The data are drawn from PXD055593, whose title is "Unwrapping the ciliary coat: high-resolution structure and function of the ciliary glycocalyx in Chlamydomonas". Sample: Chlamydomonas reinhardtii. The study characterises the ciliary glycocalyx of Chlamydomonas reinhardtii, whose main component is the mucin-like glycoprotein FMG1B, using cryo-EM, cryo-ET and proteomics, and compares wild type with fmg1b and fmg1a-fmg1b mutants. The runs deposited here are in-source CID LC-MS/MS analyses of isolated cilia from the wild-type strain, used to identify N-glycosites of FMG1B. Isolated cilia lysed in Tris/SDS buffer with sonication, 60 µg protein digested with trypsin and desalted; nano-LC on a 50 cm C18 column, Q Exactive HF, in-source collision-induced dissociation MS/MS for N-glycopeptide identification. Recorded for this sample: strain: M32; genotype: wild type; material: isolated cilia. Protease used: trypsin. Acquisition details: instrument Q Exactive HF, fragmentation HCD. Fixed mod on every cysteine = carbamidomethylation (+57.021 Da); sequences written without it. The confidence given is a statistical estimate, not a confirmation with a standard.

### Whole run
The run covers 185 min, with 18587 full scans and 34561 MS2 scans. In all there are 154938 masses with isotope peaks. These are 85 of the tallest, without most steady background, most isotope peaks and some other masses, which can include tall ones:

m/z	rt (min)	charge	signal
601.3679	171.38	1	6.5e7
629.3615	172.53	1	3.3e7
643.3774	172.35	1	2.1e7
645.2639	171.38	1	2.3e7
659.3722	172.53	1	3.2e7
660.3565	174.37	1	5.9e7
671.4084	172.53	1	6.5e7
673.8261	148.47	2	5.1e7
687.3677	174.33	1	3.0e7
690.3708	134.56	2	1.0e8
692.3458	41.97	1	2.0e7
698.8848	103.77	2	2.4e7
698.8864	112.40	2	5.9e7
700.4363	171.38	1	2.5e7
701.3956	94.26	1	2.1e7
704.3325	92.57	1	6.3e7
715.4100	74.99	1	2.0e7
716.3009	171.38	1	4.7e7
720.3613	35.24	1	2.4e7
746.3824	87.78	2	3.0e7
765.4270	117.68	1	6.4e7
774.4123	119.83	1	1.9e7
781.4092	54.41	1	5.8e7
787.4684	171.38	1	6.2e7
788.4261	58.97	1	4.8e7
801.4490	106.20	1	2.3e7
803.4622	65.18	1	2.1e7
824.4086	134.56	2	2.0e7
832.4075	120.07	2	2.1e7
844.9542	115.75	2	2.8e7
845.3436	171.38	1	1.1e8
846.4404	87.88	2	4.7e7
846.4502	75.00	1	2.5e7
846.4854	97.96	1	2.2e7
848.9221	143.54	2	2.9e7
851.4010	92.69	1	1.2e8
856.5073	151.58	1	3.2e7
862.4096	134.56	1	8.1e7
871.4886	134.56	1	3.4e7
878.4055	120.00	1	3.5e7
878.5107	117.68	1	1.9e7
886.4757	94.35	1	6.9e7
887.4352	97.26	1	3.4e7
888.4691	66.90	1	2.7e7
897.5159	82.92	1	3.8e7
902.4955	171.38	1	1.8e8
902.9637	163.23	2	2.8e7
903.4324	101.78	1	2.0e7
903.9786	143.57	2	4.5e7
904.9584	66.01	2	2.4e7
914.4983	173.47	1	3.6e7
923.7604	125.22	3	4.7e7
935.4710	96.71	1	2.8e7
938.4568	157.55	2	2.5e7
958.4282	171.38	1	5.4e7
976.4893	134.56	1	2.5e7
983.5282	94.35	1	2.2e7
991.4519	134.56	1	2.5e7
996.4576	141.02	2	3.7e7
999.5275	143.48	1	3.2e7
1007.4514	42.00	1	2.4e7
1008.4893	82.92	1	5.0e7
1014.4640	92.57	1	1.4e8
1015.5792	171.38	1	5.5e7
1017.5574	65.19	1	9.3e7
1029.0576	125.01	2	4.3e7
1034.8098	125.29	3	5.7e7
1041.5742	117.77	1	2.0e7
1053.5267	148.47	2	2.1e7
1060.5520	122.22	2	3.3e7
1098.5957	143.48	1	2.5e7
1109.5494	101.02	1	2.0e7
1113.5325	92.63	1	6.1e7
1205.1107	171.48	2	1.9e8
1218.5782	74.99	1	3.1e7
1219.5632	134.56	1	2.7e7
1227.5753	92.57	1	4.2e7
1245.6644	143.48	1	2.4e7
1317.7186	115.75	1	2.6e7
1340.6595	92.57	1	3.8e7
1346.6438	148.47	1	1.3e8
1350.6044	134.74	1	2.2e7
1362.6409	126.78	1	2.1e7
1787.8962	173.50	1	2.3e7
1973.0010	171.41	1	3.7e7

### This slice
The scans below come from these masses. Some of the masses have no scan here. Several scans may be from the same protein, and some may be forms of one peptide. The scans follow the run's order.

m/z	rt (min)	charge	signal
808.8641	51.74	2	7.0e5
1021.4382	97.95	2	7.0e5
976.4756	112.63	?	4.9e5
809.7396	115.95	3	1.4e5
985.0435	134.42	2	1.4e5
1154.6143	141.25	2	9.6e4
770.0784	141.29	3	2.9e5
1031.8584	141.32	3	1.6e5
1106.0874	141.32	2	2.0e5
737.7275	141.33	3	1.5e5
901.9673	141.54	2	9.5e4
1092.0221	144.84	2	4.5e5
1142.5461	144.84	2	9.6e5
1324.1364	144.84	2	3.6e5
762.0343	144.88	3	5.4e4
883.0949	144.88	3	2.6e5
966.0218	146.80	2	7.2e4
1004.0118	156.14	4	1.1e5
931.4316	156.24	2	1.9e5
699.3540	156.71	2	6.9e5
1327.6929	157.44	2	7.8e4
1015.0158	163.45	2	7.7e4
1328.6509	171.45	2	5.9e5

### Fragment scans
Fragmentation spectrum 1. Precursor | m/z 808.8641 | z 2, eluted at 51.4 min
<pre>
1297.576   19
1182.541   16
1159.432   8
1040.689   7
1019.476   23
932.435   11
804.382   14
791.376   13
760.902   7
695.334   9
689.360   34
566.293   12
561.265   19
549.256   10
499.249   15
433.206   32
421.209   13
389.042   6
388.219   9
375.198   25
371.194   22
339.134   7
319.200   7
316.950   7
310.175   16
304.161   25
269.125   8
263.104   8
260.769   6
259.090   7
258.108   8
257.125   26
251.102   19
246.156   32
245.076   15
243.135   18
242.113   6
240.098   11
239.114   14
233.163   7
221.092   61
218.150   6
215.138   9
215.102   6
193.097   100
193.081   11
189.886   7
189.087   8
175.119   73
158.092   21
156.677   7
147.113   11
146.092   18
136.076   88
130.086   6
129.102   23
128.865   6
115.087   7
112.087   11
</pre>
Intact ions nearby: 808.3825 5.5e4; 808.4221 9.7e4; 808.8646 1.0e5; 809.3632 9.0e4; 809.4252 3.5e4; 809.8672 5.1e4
Labelled peaks: 175.119 y1, 246.156 y2, 375.198 y3, 561.265 y5, 689.360 y6, 804.382 y7, 932.435 y8, 1019.476 y9, 1182.541 y10, 1297.576 y11, 221.092 b2, 158.092 y1-NH3, 193.097 a2, 215.102 int. VD, 245.076 int. DE, 251.102 int. YS, 112.087 imm. R-NH3, 136.076 imm. Y
ID: GYVDYSQDKADEAR
Assignment confidence: 0.99
From: EF-hand domain-containing protein (CHLRE_10g466650v5, A8I1S7)

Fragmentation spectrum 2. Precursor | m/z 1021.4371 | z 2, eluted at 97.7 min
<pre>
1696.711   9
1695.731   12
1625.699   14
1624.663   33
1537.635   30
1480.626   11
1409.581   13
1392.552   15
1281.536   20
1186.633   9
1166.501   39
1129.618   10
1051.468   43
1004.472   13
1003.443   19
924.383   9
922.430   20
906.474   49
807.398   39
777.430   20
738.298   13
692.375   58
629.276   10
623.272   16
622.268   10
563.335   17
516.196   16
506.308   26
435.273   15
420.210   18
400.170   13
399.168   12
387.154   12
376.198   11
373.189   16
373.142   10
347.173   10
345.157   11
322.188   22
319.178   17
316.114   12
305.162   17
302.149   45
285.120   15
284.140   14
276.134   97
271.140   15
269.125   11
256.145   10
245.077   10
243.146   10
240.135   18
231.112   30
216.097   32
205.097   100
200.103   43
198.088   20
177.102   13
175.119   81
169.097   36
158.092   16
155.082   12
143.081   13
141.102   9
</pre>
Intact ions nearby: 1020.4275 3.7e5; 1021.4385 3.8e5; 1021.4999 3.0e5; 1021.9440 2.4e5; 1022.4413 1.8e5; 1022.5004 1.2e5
Labelled peaks: 175.119 y1, 322.188 y2, 435.273 y3, 563.335 y4, 692.375 y5, 807.398 y6, 922.430 y7, 1051.468 y8, 1166.501 y9, 1281.536 y10, 1409.581 y11, 1480.626 y12, 1537.635 y13, 1624.663 y14, 1695.731 y15, 205.097 b2, 276.134 b3, 347.173 b4, 158.092 y1-NH3, 305.162 y2-NH3, 1392.552 y11-NH3, 177.102 a2, 319.178 a4, 143.081 int. AA, 198.088 int. ASG-H2O, 200.103 int. AQ, 216.097 int. ASG, 245.077 int. DE, 271.140 int. GAAA
ID: FGAAASGAQDDEDDEQLFR
Assignment confidence: 0.99
From: Uncharacterized protein (CHLRE_01g009850v5, A0A2K3E5B7)

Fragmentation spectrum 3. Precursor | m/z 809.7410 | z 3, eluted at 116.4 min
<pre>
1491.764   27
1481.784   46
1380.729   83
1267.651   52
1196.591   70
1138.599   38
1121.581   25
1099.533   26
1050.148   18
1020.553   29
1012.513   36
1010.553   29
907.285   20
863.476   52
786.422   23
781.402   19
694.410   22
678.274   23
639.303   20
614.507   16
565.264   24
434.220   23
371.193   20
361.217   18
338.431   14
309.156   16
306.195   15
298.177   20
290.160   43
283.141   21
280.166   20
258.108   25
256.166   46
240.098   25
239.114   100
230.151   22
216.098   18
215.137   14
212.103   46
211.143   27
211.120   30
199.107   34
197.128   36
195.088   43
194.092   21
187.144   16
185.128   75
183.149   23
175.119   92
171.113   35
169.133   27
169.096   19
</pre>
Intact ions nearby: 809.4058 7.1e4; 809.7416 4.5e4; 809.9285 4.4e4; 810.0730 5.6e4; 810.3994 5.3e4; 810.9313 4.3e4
Labelled peaks: 175.119 y1, 786.422 y6, 1012.513 y8, 1099.533 y9, 1196.591 y10, 199.107 b2, 298.177 b3, 280.166 b3-H2O, 171.113 a2, 371.193 int. QLE
ID: TPVM[+15.9949]AQLETKDPSPESFIYTR picked at isotope +1
Assignment confidence: 0.90
From: EF-hand domain-containing protein (CHLRE_10g466650v5, A8I1S7)

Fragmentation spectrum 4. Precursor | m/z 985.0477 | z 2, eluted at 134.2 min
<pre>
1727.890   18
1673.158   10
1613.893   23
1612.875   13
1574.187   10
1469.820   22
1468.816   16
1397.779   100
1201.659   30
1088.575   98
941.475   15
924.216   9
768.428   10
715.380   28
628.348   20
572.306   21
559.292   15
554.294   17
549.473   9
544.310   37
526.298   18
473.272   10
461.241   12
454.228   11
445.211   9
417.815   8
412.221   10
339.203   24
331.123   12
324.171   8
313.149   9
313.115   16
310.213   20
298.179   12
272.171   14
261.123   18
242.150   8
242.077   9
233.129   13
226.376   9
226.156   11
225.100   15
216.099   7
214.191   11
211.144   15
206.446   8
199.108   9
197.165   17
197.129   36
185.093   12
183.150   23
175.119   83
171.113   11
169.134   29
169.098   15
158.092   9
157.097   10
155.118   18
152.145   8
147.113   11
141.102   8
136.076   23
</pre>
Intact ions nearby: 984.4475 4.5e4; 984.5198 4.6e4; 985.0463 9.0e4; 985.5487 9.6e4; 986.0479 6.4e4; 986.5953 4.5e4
Labelled peaks: 175.119 y1, 628.348 y5, 715.380 y6, 1088.575 y9, 1201.659 y10, 1397.779 y12, 1468.816 y13, 1612.875 y15, 1727.890 y16, 572.306 b6, 768.428 b8, 158.092 y1-NH3, 339.203 b3-H2O, 554.294 b6-H2O, 214.191 a2, 544.310 a6, 141.102 int. AP-CO, 157.097 int. SP-CO, 169.098 int. AP, 169.134 int. PV-CO, 183.150 int. LP-CO, 185.093 int. SP, 197.129 int. PV, 211.144 int. LP, 216.099 int. GSA, 233.129 int. PY-CO, 242.150 int. LQ, 261.123 int. PY, 298.179 int. ISP, 310.213 int. PVL, 313.149 int. GSAP, 331.123 int. DGSA, 454.228 int. PLQD, 461.241 int. PYIS, 136.076 imm. Y, 1469.820 y13 13C
ID: KLDGSAPVLPYISPLQDR
Assignment confidence: 0.99
From: EF-hand domain-containing protein (CHLRE_12g505250v5, A8IJV3)

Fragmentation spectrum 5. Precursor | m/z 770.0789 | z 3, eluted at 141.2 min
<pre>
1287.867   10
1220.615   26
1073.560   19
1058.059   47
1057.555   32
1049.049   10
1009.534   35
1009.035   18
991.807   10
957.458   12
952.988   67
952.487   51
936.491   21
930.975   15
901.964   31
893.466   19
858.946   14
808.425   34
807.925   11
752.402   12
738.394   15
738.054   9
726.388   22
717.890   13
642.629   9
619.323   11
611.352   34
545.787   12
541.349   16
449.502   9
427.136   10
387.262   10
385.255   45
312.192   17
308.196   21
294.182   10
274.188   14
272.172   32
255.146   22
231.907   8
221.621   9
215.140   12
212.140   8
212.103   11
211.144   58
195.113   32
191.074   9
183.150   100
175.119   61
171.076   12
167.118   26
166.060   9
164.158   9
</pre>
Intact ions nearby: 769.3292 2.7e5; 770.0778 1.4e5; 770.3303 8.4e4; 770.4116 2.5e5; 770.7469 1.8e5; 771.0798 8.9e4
Labelled peaks: 175.119 y1, 272.172 y2, 385.255 y3, 611.352 y5, 545.787 y9++, 619.323 y10++, 726.388 y12++, 807.925 y13++, 901.964 y15++, 952.487 y16++, 1009.035 y17++, 1057.555 y18++, 195.113 b2, 255.146 y2-NH3, 936.491 y8-NH3, 1220.615 y10-NH3, 1049.049 y18-NH3++, 167.118 a2, 183.150 int. PL-CO, 211.144 int. PL, 215.140 int. LT, 294.182 int. PLT-H2O, 308.196 int. PPL, 312.192 int. PLT, 952.988 y16++ 13C, 1009.534 y17++ 13C, 1058.059 y18++ 13C
ID: PPPLTSTYTIFHGERPELPR
Assignment confidence: 0.99
From: Uncharacterized protein (CHLRE_11g467582v5, A0A2K3D7C7)

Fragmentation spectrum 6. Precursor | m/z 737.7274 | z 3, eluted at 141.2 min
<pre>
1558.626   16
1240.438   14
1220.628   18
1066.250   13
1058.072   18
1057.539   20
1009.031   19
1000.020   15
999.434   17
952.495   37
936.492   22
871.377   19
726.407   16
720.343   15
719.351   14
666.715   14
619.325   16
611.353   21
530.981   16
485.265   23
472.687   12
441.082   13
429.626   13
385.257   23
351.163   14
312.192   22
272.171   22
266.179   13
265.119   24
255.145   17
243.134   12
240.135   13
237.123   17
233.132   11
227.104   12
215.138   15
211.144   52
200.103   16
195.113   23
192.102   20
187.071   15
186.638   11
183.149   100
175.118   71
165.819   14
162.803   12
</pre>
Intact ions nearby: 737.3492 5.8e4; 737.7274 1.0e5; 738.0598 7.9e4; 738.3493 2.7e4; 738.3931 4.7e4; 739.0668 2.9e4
Relative to scan 5, the neutral mass is about 97.05 Da lighter. Recurring here: scan 5's b2, y1, y2, y3, y5, y10++, y16++ and y17++.
Labelled peaks: 175.118 y1, 272.171 y2, 385.257 y3, 611.353 y5, 619.325 y10++, 952.495 y16++, 1009.031 y17++, 195.113 b2, 255.145 y2-NH3, 936.492 y8-NH3, 1220.628 y10-NH3, 1000.020 y17-H2O++, 312.192 int. PLT
ID: PPLTSTYTIFHGERPELPR
Assignment confidence: 0.90
From: Uncharacterized protein (CHLRE_11g467582v5, A0A2K3D7C7)

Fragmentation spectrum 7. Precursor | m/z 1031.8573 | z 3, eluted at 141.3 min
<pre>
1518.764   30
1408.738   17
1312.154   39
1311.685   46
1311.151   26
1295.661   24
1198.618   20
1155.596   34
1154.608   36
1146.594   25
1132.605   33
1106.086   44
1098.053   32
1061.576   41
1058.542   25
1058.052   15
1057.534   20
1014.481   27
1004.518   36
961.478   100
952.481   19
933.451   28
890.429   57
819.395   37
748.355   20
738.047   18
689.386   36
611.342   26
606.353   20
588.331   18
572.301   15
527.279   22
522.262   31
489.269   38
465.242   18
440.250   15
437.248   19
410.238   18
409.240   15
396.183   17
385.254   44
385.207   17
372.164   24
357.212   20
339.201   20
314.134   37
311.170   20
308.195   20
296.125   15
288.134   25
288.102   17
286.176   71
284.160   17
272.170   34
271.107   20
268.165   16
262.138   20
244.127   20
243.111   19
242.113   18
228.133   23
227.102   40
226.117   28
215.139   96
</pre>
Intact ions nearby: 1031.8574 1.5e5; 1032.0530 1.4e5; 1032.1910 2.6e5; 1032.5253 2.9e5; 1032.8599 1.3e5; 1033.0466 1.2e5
Compared with scan 5, the neutral mass is about 785.34 Da heavier. Recurring here: that scan's y2, y3, y5, y16++ and y18++.
Labelled peaks: 272.170 y2, 385.254 y3, 611.342 y5, 952.481 y16++, 1057.534 y18++, 1106.086 y19++, 1154.608 y20++, 1311.151 y23++, 1518.764 y26++, 372.164 b3
ID: GQWTPESPPPLTSTYTIFHGERPELPR
Assignment confidence: 0.90
From: Uncharacterized protein (CHLRE_11g467582v5, A0A2K3D7C7)

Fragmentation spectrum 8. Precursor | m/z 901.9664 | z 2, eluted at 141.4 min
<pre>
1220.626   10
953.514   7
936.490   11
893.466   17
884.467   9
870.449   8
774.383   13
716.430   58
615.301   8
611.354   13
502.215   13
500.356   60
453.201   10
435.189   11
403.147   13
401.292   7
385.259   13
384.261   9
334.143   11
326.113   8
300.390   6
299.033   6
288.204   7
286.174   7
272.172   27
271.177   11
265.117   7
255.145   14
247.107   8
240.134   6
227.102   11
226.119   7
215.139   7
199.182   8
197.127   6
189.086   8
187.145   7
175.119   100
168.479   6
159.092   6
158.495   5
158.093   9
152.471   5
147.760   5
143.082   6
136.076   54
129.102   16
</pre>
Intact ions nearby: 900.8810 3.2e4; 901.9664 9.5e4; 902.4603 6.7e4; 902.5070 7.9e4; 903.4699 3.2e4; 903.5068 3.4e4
Against scan 6, the neutral mass is about 408.24 Da lighter. The peaks in common include that scan's y1, y2, y3 and y5.
Labelled peaks: 175.119 y1, 272.172 y2, 385.259 y3, 611.354 y5, 953.514 y8, 189.086 b2, 453.201 b4, 158.093 y1-NH3, 255.145 y2-NH3, 936.490 y8-NH3, 1220.626 y10-NH3, 334.143 b3-H2O, 435.189 b4-H2O, 893.466 p-NH3++, 187.145 int. TI-CO, 197.127 int. TI-H2O, 215.139 int. TI, 227.102 int. PE, 247.107 int. TY-H2O, 265.117 int. TY, 136.076 imm. Y
ID: STYTIFHGERPELPR
Assignment confidence: 0.99
From: Uncharacterized protein (CHLRE_11g467582v5, A0A2K3D7C7)

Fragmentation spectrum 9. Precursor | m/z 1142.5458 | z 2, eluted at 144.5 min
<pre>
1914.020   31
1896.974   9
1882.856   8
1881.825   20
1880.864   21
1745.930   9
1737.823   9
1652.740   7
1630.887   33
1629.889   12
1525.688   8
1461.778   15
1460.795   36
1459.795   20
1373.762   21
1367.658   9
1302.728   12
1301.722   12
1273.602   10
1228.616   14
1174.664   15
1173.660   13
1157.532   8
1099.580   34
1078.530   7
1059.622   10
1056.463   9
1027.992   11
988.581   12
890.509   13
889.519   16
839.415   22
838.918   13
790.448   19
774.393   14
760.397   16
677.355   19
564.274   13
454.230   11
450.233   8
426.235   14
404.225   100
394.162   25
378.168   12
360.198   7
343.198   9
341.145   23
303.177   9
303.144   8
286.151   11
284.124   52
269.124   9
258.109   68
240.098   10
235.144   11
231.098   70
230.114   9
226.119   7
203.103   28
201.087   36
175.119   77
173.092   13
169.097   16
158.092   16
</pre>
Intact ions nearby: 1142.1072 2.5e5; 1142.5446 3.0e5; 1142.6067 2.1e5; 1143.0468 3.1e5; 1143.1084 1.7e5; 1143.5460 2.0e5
Labelled peaks: 175.119 y1, 303.177 y2, 404.225 y3, 760.397 y6, 1099.580 y9, 1228.616 y10, 774.393 y12++, 838.918 y13++, 231.098 b2, 394.162 b3, 1056.463 b8, 1652.740 b13, 1880.864 b15, 158.092 y1-NH3, 286.151 y2-NH3, 203.103 a2, 378.168 int. YVD, 839.415 y13++ 13C
ID: TEYVDEYREPLEQLDTQR
Assignment confidence: 0.99
From: Uncharacterized protein (CHLRE_11g467582v5, A0A2K3D7C7)

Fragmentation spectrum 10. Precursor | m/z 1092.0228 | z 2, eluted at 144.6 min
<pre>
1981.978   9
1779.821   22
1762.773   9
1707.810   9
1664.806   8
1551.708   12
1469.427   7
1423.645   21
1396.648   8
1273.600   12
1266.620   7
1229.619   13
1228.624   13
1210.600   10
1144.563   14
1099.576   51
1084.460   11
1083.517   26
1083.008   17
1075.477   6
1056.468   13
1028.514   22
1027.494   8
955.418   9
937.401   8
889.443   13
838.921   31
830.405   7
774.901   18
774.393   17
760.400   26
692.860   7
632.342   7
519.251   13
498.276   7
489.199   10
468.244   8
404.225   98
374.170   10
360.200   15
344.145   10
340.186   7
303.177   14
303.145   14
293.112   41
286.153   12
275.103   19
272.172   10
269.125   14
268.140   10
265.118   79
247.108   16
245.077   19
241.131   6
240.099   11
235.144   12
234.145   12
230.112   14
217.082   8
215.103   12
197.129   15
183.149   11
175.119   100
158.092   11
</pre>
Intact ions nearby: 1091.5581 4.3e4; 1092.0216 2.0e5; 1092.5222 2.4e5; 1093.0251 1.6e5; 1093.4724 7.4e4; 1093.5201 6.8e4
Relative to scan 9, the neutral mass is about 101.05 Da lighter. The two peak together, so the shorter may have broken off the longer in the ion source. Recurring here: scan 9's y1, y2, y3, y6, y9, y10, y12++ and y13++. Moved by the same mass: that scan's b3 to 293.112 (b2 here), b8 to 955.418 (b7 here), b13 to 1551.708 (b12 here), b15 to 1779.821 (b14 here).
Labelled peaks: 175.119 y1, 303.177 y2, 404.225 y3, 519.251 y4, 632.342 y5, 760.400 y6, 889.443 y7, 1099.576 y9, 1228.624 y10, 692.860 y11++, 774.393 y12++, 838.921 y13++, 1027.494 y16++, 293.112 b2, 955.418 b7, 1084.460 b8, 1423.645 b11, 1551.708 b12, 1664.806 b13, 1779.821 b14, 158.092 y1-NH3, 286.153 y2-NH3, 1210.600 y10-H2O, 830.405 y13-NH3++, 275.103 b2-H2O, 374.170 b3-H2O, 489.199 b4-H2O, 937.401 b7-H2O, 1762.773 b14-NH3, 265.118 a2, 1056.468 a8, 1083.008 p-H2O++, 1083.517 p-NH3++, 215.103 int. VD, 217.082 int. DT, 230.112 int. TQ, 245.077 int. DE, 340.186 int. EPL, 344.145 int. VDE, 468.244 int. PLEQ, 774.901 y12++ 13C, 1229.619 y10 13C
ID: EYVDEYREPLEQLDTQR
Assignment confidence: 0.99
From: Uncharacterized protein (CHLRE_11g467582v5, A0A2K3D7C7)

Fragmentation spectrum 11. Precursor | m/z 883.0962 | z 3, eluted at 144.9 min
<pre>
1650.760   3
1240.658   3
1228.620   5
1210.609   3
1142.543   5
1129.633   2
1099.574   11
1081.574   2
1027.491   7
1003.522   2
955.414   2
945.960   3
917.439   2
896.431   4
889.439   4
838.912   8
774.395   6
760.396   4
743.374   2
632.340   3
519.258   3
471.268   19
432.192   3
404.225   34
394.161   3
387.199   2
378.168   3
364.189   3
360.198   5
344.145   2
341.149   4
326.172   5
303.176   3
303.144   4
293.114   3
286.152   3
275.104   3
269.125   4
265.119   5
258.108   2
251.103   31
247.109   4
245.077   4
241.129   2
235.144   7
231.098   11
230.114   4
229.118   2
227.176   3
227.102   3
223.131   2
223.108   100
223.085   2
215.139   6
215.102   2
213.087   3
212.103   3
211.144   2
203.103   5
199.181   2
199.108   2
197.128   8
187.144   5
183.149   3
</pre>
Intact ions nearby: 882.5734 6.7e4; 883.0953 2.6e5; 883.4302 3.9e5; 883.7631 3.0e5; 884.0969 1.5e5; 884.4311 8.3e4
Against scan 9, the neutral mass is about 363.19 Da heavier. Shared peaks include that scan's y2, y3, y6, y9, y10, y12++ and y13++.
Labelled peaks: 303.176 y2, 404.225 y3, 519.258 y4, 632.340 y5, 760.396 y6, 889.439 y7, 1099.574 y9, 1228.620 y10, 774.395 y12++, 838.912 y13++, 896.431 y14++, 945.960 y15++, 1027.491 y16++, 1142.543 y18++, 251.103 b2, 364.189 b3, 286.152 y2-NH3, 387.199 y3-NH3, 743.374 y6-NH3, 1081.574 y9-H2O, 1210.609 y10-H2O, 223.108 a2, 183.149 int. PL-CO, 187.144 int. LT-CO, 197.128 int. LT-H2O, 199.108 int. EP-CO, 203.103 int. TE-CO, 211.144 int. PL, 212.103 int. TQ-H2O, 213.087 int. TE-H2O, 215.102 int. VD, 215.139 int. LT, 227.102 int. EP, 229.118 int. LD, 230.114 int. TQ, 231.098 int. TE, 245.077 int. DE, 258.108 int. EQ, 265.119 int. EY-CO, 275.104 int. EY-H2O, 293.114 int. EY, 344.145 int. VDE, 378.168 int. YVD, 394.161 int. TEY
ID: SYLTEYVDEYREPLEQLDTQR
Assignment confidence: 0.99
From: Uncharacterized protein (CHLRE_11g467582v5, A0A2K3D7C7)

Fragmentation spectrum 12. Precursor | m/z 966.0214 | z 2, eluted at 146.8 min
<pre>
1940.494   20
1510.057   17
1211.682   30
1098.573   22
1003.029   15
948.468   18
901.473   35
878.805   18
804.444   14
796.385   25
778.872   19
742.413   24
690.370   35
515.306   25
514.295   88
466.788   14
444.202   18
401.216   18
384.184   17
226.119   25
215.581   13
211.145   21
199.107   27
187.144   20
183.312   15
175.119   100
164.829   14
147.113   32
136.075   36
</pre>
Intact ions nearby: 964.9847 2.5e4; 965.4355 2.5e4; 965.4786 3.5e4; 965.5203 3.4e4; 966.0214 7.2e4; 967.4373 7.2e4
Labelled peaks: 175.119 y1, 401.216 y3, 514.295 y4, 742.413 y6, 1098.573 y9, 1211.682 y10, 384.184 y3-NH3
ID: FKSENILNLELDLPER picked at isotope +1
Assignment confidence: 0.85
From: Kinesin-like protein (FLA8, A7LGV1)

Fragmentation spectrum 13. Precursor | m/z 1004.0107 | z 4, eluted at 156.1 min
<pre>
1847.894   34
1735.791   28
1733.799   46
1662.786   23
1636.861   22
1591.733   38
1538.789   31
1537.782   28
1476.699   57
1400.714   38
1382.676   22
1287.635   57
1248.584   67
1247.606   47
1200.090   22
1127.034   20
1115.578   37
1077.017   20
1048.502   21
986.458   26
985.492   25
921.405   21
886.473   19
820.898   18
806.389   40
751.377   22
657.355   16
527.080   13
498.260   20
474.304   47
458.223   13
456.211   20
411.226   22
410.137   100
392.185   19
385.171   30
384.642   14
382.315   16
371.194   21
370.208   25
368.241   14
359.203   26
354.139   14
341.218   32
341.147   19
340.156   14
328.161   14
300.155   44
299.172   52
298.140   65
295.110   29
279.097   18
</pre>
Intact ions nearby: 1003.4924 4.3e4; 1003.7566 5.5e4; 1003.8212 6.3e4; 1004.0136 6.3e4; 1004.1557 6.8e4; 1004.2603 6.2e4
Labelled peaks: 1115.578 y12, 1287.635 y14, 1400.714 y15, 1537.782 y16, 1636.861 y17, 1048.502 y21++, 1077.017 y22++, 751.377 y23+++, 1200.090 y24++, 299.172 b3, 370.208 b4, 886.473 b9, 1382.676 y15-H2O, 1247.606 y25-H2O++, 300.155 int. GEL, 1538.789 y16 13C
ID: VQAAINAAFAEDGELIFVGSEQN[+0.9840]VHLGDASAAAARPDSAK picked at isotope +1
Assignment confidence: 0.70
Other contenders: VQAAINAAFAEDGELIFVGSEQ[+0.9840]NVHLGDASAAAARPDSAK picked at isotope +1 (prob. 0.20)
From: Kinesin-like protein (FLA8, A7LGV1)

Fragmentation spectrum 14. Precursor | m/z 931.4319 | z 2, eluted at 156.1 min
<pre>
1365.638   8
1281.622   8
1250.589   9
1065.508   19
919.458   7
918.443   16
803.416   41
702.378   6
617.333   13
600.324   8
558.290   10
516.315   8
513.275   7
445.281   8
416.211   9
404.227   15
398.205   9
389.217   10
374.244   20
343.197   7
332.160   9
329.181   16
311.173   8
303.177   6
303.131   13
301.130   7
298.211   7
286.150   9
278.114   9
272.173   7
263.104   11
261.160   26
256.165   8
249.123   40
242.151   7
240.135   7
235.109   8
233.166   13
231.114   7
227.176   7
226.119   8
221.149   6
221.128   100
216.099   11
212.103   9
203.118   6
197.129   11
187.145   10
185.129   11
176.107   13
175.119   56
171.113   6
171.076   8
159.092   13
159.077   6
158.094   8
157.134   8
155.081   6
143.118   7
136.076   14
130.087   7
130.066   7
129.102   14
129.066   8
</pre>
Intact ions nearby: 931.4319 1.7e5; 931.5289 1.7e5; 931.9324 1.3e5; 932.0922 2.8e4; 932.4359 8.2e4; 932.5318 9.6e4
Labelled peaks: 175.119 y1, 303.177 y2, 404.227 y3, 617.333 y5, 803.416 y6, 918.443 y7, 1065.508 y8, 1250.589 y10, 249.123 b2, 158.094 y1-NH3, 286.150 y2-NH3, 231.114 b2-H2O, 332.160 b3-H2O, 221.128 a2, 235.109 int. FD-CO, 263.104 int. FD, 301.130 int. WN, 311.173 int. VTQ-H2O, 329.181 int. VTQ, 159.092 imm. W
ID: TFTFDNAFDWNVTQR
Assignment confidence: 0.99
From: Kinesin-like protein (FLA8, A7LGV1)

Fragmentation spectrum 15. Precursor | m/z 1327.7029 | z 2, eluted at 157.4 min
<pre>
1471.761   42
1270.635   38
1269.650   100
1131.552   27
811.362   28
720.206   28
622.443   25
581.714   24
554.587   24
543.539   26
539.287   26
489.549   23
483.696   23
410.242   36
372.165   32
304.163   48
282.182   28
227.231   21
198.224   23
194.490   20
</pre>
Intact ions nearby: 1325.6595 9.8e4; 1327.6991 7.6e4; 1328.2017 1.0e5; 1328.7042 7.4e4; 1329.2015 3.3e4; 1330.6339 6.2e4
Labelled peaks: 304.163 y2, 1269.650 y12, 282.182 b3, 410.242 b4, 539.287 b5
ID: PALQETAIQASFKPPTSNIALGDER
Assignment confidence: 0.60
From: EF-hand domain-containing protein (CHLRE_10g466650v5, A8I1S7), if the peptide is right

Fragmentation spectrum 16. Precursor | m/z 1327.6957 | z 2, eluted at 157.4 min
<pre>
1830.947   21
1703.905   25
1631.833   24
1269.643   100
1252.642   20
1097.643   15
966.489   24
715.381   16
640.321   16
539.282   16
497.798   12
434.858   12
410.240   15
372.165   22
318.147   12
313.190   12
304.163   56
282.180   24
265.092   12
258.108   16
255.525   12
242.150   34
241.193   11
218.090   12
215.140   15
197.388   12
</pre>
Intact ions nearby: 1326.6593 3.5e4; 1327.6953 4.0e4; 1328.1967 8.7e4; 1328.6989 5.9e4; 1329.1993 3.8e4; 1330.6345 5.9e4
Labelled peaks: 304.163 y2, 1269.643 y12, 1631.833 y15, 1830.947 y17, 282.180 b3, 410.240 b4, 539.282 b5, 640.321 b6, 242.150 int. LQ, 258.108 int. QE
ID: PALQETAIQASFKPPTSNIALGDER
Assignment confidence: 0.90
From: EF-hand domain-containing protein (CHLRE_10g466650v5, A8I1S7)

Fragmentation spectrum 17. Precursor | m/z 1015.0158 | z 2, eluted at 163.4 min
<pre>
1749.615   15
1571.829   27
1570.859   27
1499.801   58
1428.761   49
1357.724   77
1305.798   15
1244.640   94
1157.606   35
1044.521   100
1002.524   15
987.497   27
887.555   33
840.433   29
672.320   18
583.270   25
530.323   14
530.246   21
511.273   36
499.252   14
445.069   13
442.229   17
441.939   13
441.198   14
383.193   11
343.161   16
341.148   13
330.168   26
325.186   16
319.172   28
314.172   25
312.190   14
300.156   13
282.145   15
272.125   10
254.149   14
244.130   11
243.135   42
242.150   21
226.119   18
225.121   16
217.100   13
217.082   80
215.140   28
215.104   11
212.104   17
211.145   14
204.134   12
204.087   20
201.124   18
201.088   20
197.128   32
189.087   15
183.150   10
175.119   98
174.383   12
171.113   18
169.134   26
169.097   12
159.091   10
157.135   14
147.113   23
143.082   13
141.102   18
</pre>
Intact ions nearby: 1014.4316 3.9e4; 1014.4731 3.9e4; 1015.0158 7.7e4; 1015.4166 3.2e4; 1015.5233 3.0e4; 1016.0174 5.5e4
Labelled peaks: 175.119 y1, 511.273 y4, 840.433 y7, 987.497 y8, 1044.521 y9, 1157.606 y10, 1244.640 y11, 1357.724 y12, 1428.761 y13, 1499.801 y14, 217.082 b2, 330.168 b3, 530.246 b5, 672.320 b7, 441.198 b4-H2O, 583.270 b6-H2O, 189.087 a2, 143.082 int. AA, 171.113 int. LG, 201.088 int. EA, 201.124 int. LS, 215.140 int. EL-CO, 225.121 int. EL-H2O, 243.135 int. EL, 272.125 int. EAA, 314.172 int. LEA, 343.161 int. EAAA, 442.229 int. LEQA
ID: SELEAAALSLGFSLEQAHR
Assignment confidence: 0.90
From: EF-hand domain-containing protein (CHLRE_12g505250v5, A8IJV3)

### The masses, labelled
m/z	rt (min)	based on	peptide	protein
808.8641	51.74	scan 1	GYVDYSQDKADEAR	EF-hand domain-containing protein (A8I1S7)
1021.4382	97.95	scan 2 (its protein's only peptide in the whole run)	FGAAASGAQDDEDDEQLFR	Uncharacterized protein (A0A2K3E5B7) (rests on one peptide)
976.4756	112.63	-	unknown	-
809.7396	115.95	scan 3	TPVM[+15.9949]AQLETKDPSPESFIYTR picked at isotope +1	EF-hand domain-containing protein (A8I1S7)
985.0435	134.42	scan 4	KLDGSAPVLPYISPLQDR	EF-hand domain-containing protein (A8IJV3)
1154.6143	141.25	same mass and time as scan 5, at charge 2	PPPLTSTYTIFHGERPELPR	Uncharacterized protein (A0A2K3D7C7)
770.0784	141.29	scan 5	PPPLTSTYTIFHGERPELPR	Uncharacterized protein (A0A2K3D7C7)
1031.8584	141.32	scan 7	GQWTPESPPPLTSTYTIFHGERPELPR	Uncharacterized protein (A0A2K3D7C7)
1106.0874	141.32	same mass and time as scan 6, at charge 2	PPLTSTYTIFHGERPELPR	Uncharacterized protein (A0A2K3D7C7)
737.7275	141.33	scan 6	PPLTSTYTIFHGERPELPR	Uncharacterized protein (A0A2K3D7C7)
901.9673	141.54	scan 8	STYTIFHGERPELPR	Uncharacterized protein (A0A2K3D7C7)
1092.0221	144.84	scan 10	EYVDEYREPLEQLDTQR	Uncharacterized protein (A0A2K3D7C7)
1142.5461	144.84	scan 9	TEYVDEYREPLEQLDTQR	Uncharacterized protein (A0A2K3D7C7)
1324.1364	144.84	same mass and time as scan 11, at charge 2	SYLTEYVDEYREPLEQLDTQR	Uncharacterized protein (A0A2K3D7C7)
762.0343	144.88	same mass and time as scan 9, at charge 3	TEYVDEYREPLEQLDTQR	Uncharacterized protein (A0A2K3D7C7)
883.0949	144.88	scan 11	SYLTEYVDEYREPLEQLDTQR	Uncharacterized protein (A0A2K3D7C7)
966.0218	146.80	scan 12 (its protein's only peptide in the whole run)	FKSENILNLELDLPER picked at isotope +1	FLA8 (rests on one peptide)
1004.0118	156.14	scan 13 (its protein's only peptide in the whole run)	VQAAINAAFAEDGELIFVGSEQN[+0.9840]VHLGDASAAAARPDSAK picked at isotope +1 (uncertain)	FLA8 (rests on one peptide)
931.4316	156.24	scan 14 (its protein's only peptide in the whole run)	TFTFDNAFDWNVTQR	FLA8 (rests on one peptide)
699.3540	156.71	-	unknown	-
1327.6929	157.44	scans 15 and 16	PALQETAIQASFKPPTSNIALGDER	EF-hand domain-containing protein (A8I1S7)
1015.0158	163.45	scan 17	SELEAAALSLGFSLEQAHR	EF-hand domain-containing protein (A8IJV3)
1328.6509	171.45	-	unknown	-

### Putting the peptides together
- Scans 1, 3 and 16: 3 peptides of EF-hand domain-containing protein (CHLRE_10g466650v5, A8I1S7). These scans cover residues 34-54, 84-108 and 258-271 of its 352 residues. Scan 15 may belong here too.
- Scans 4 and 17: 2 peptides of EF-hand domain-containing protein (CHLRE_12g505250v5, A8IJV3). These scans cover residues 8-25 and 281-299 of its 459 residues.
- Scans 5, 6, 7, 8, 9, 10 and 11: 7 peptides of Uncharacterized protein (CHLRE_11g467582v5, A0A2K3D7C7). These scans cover residues 32-58 and 135-155 of its 189 residues.
- Scans 12, 13 and 14: 3 peptides of Kinesin-like protein (FLA8, A7LGV1). These scans cover residues 52-66, 688-703 and 717-756 of its 768 residues.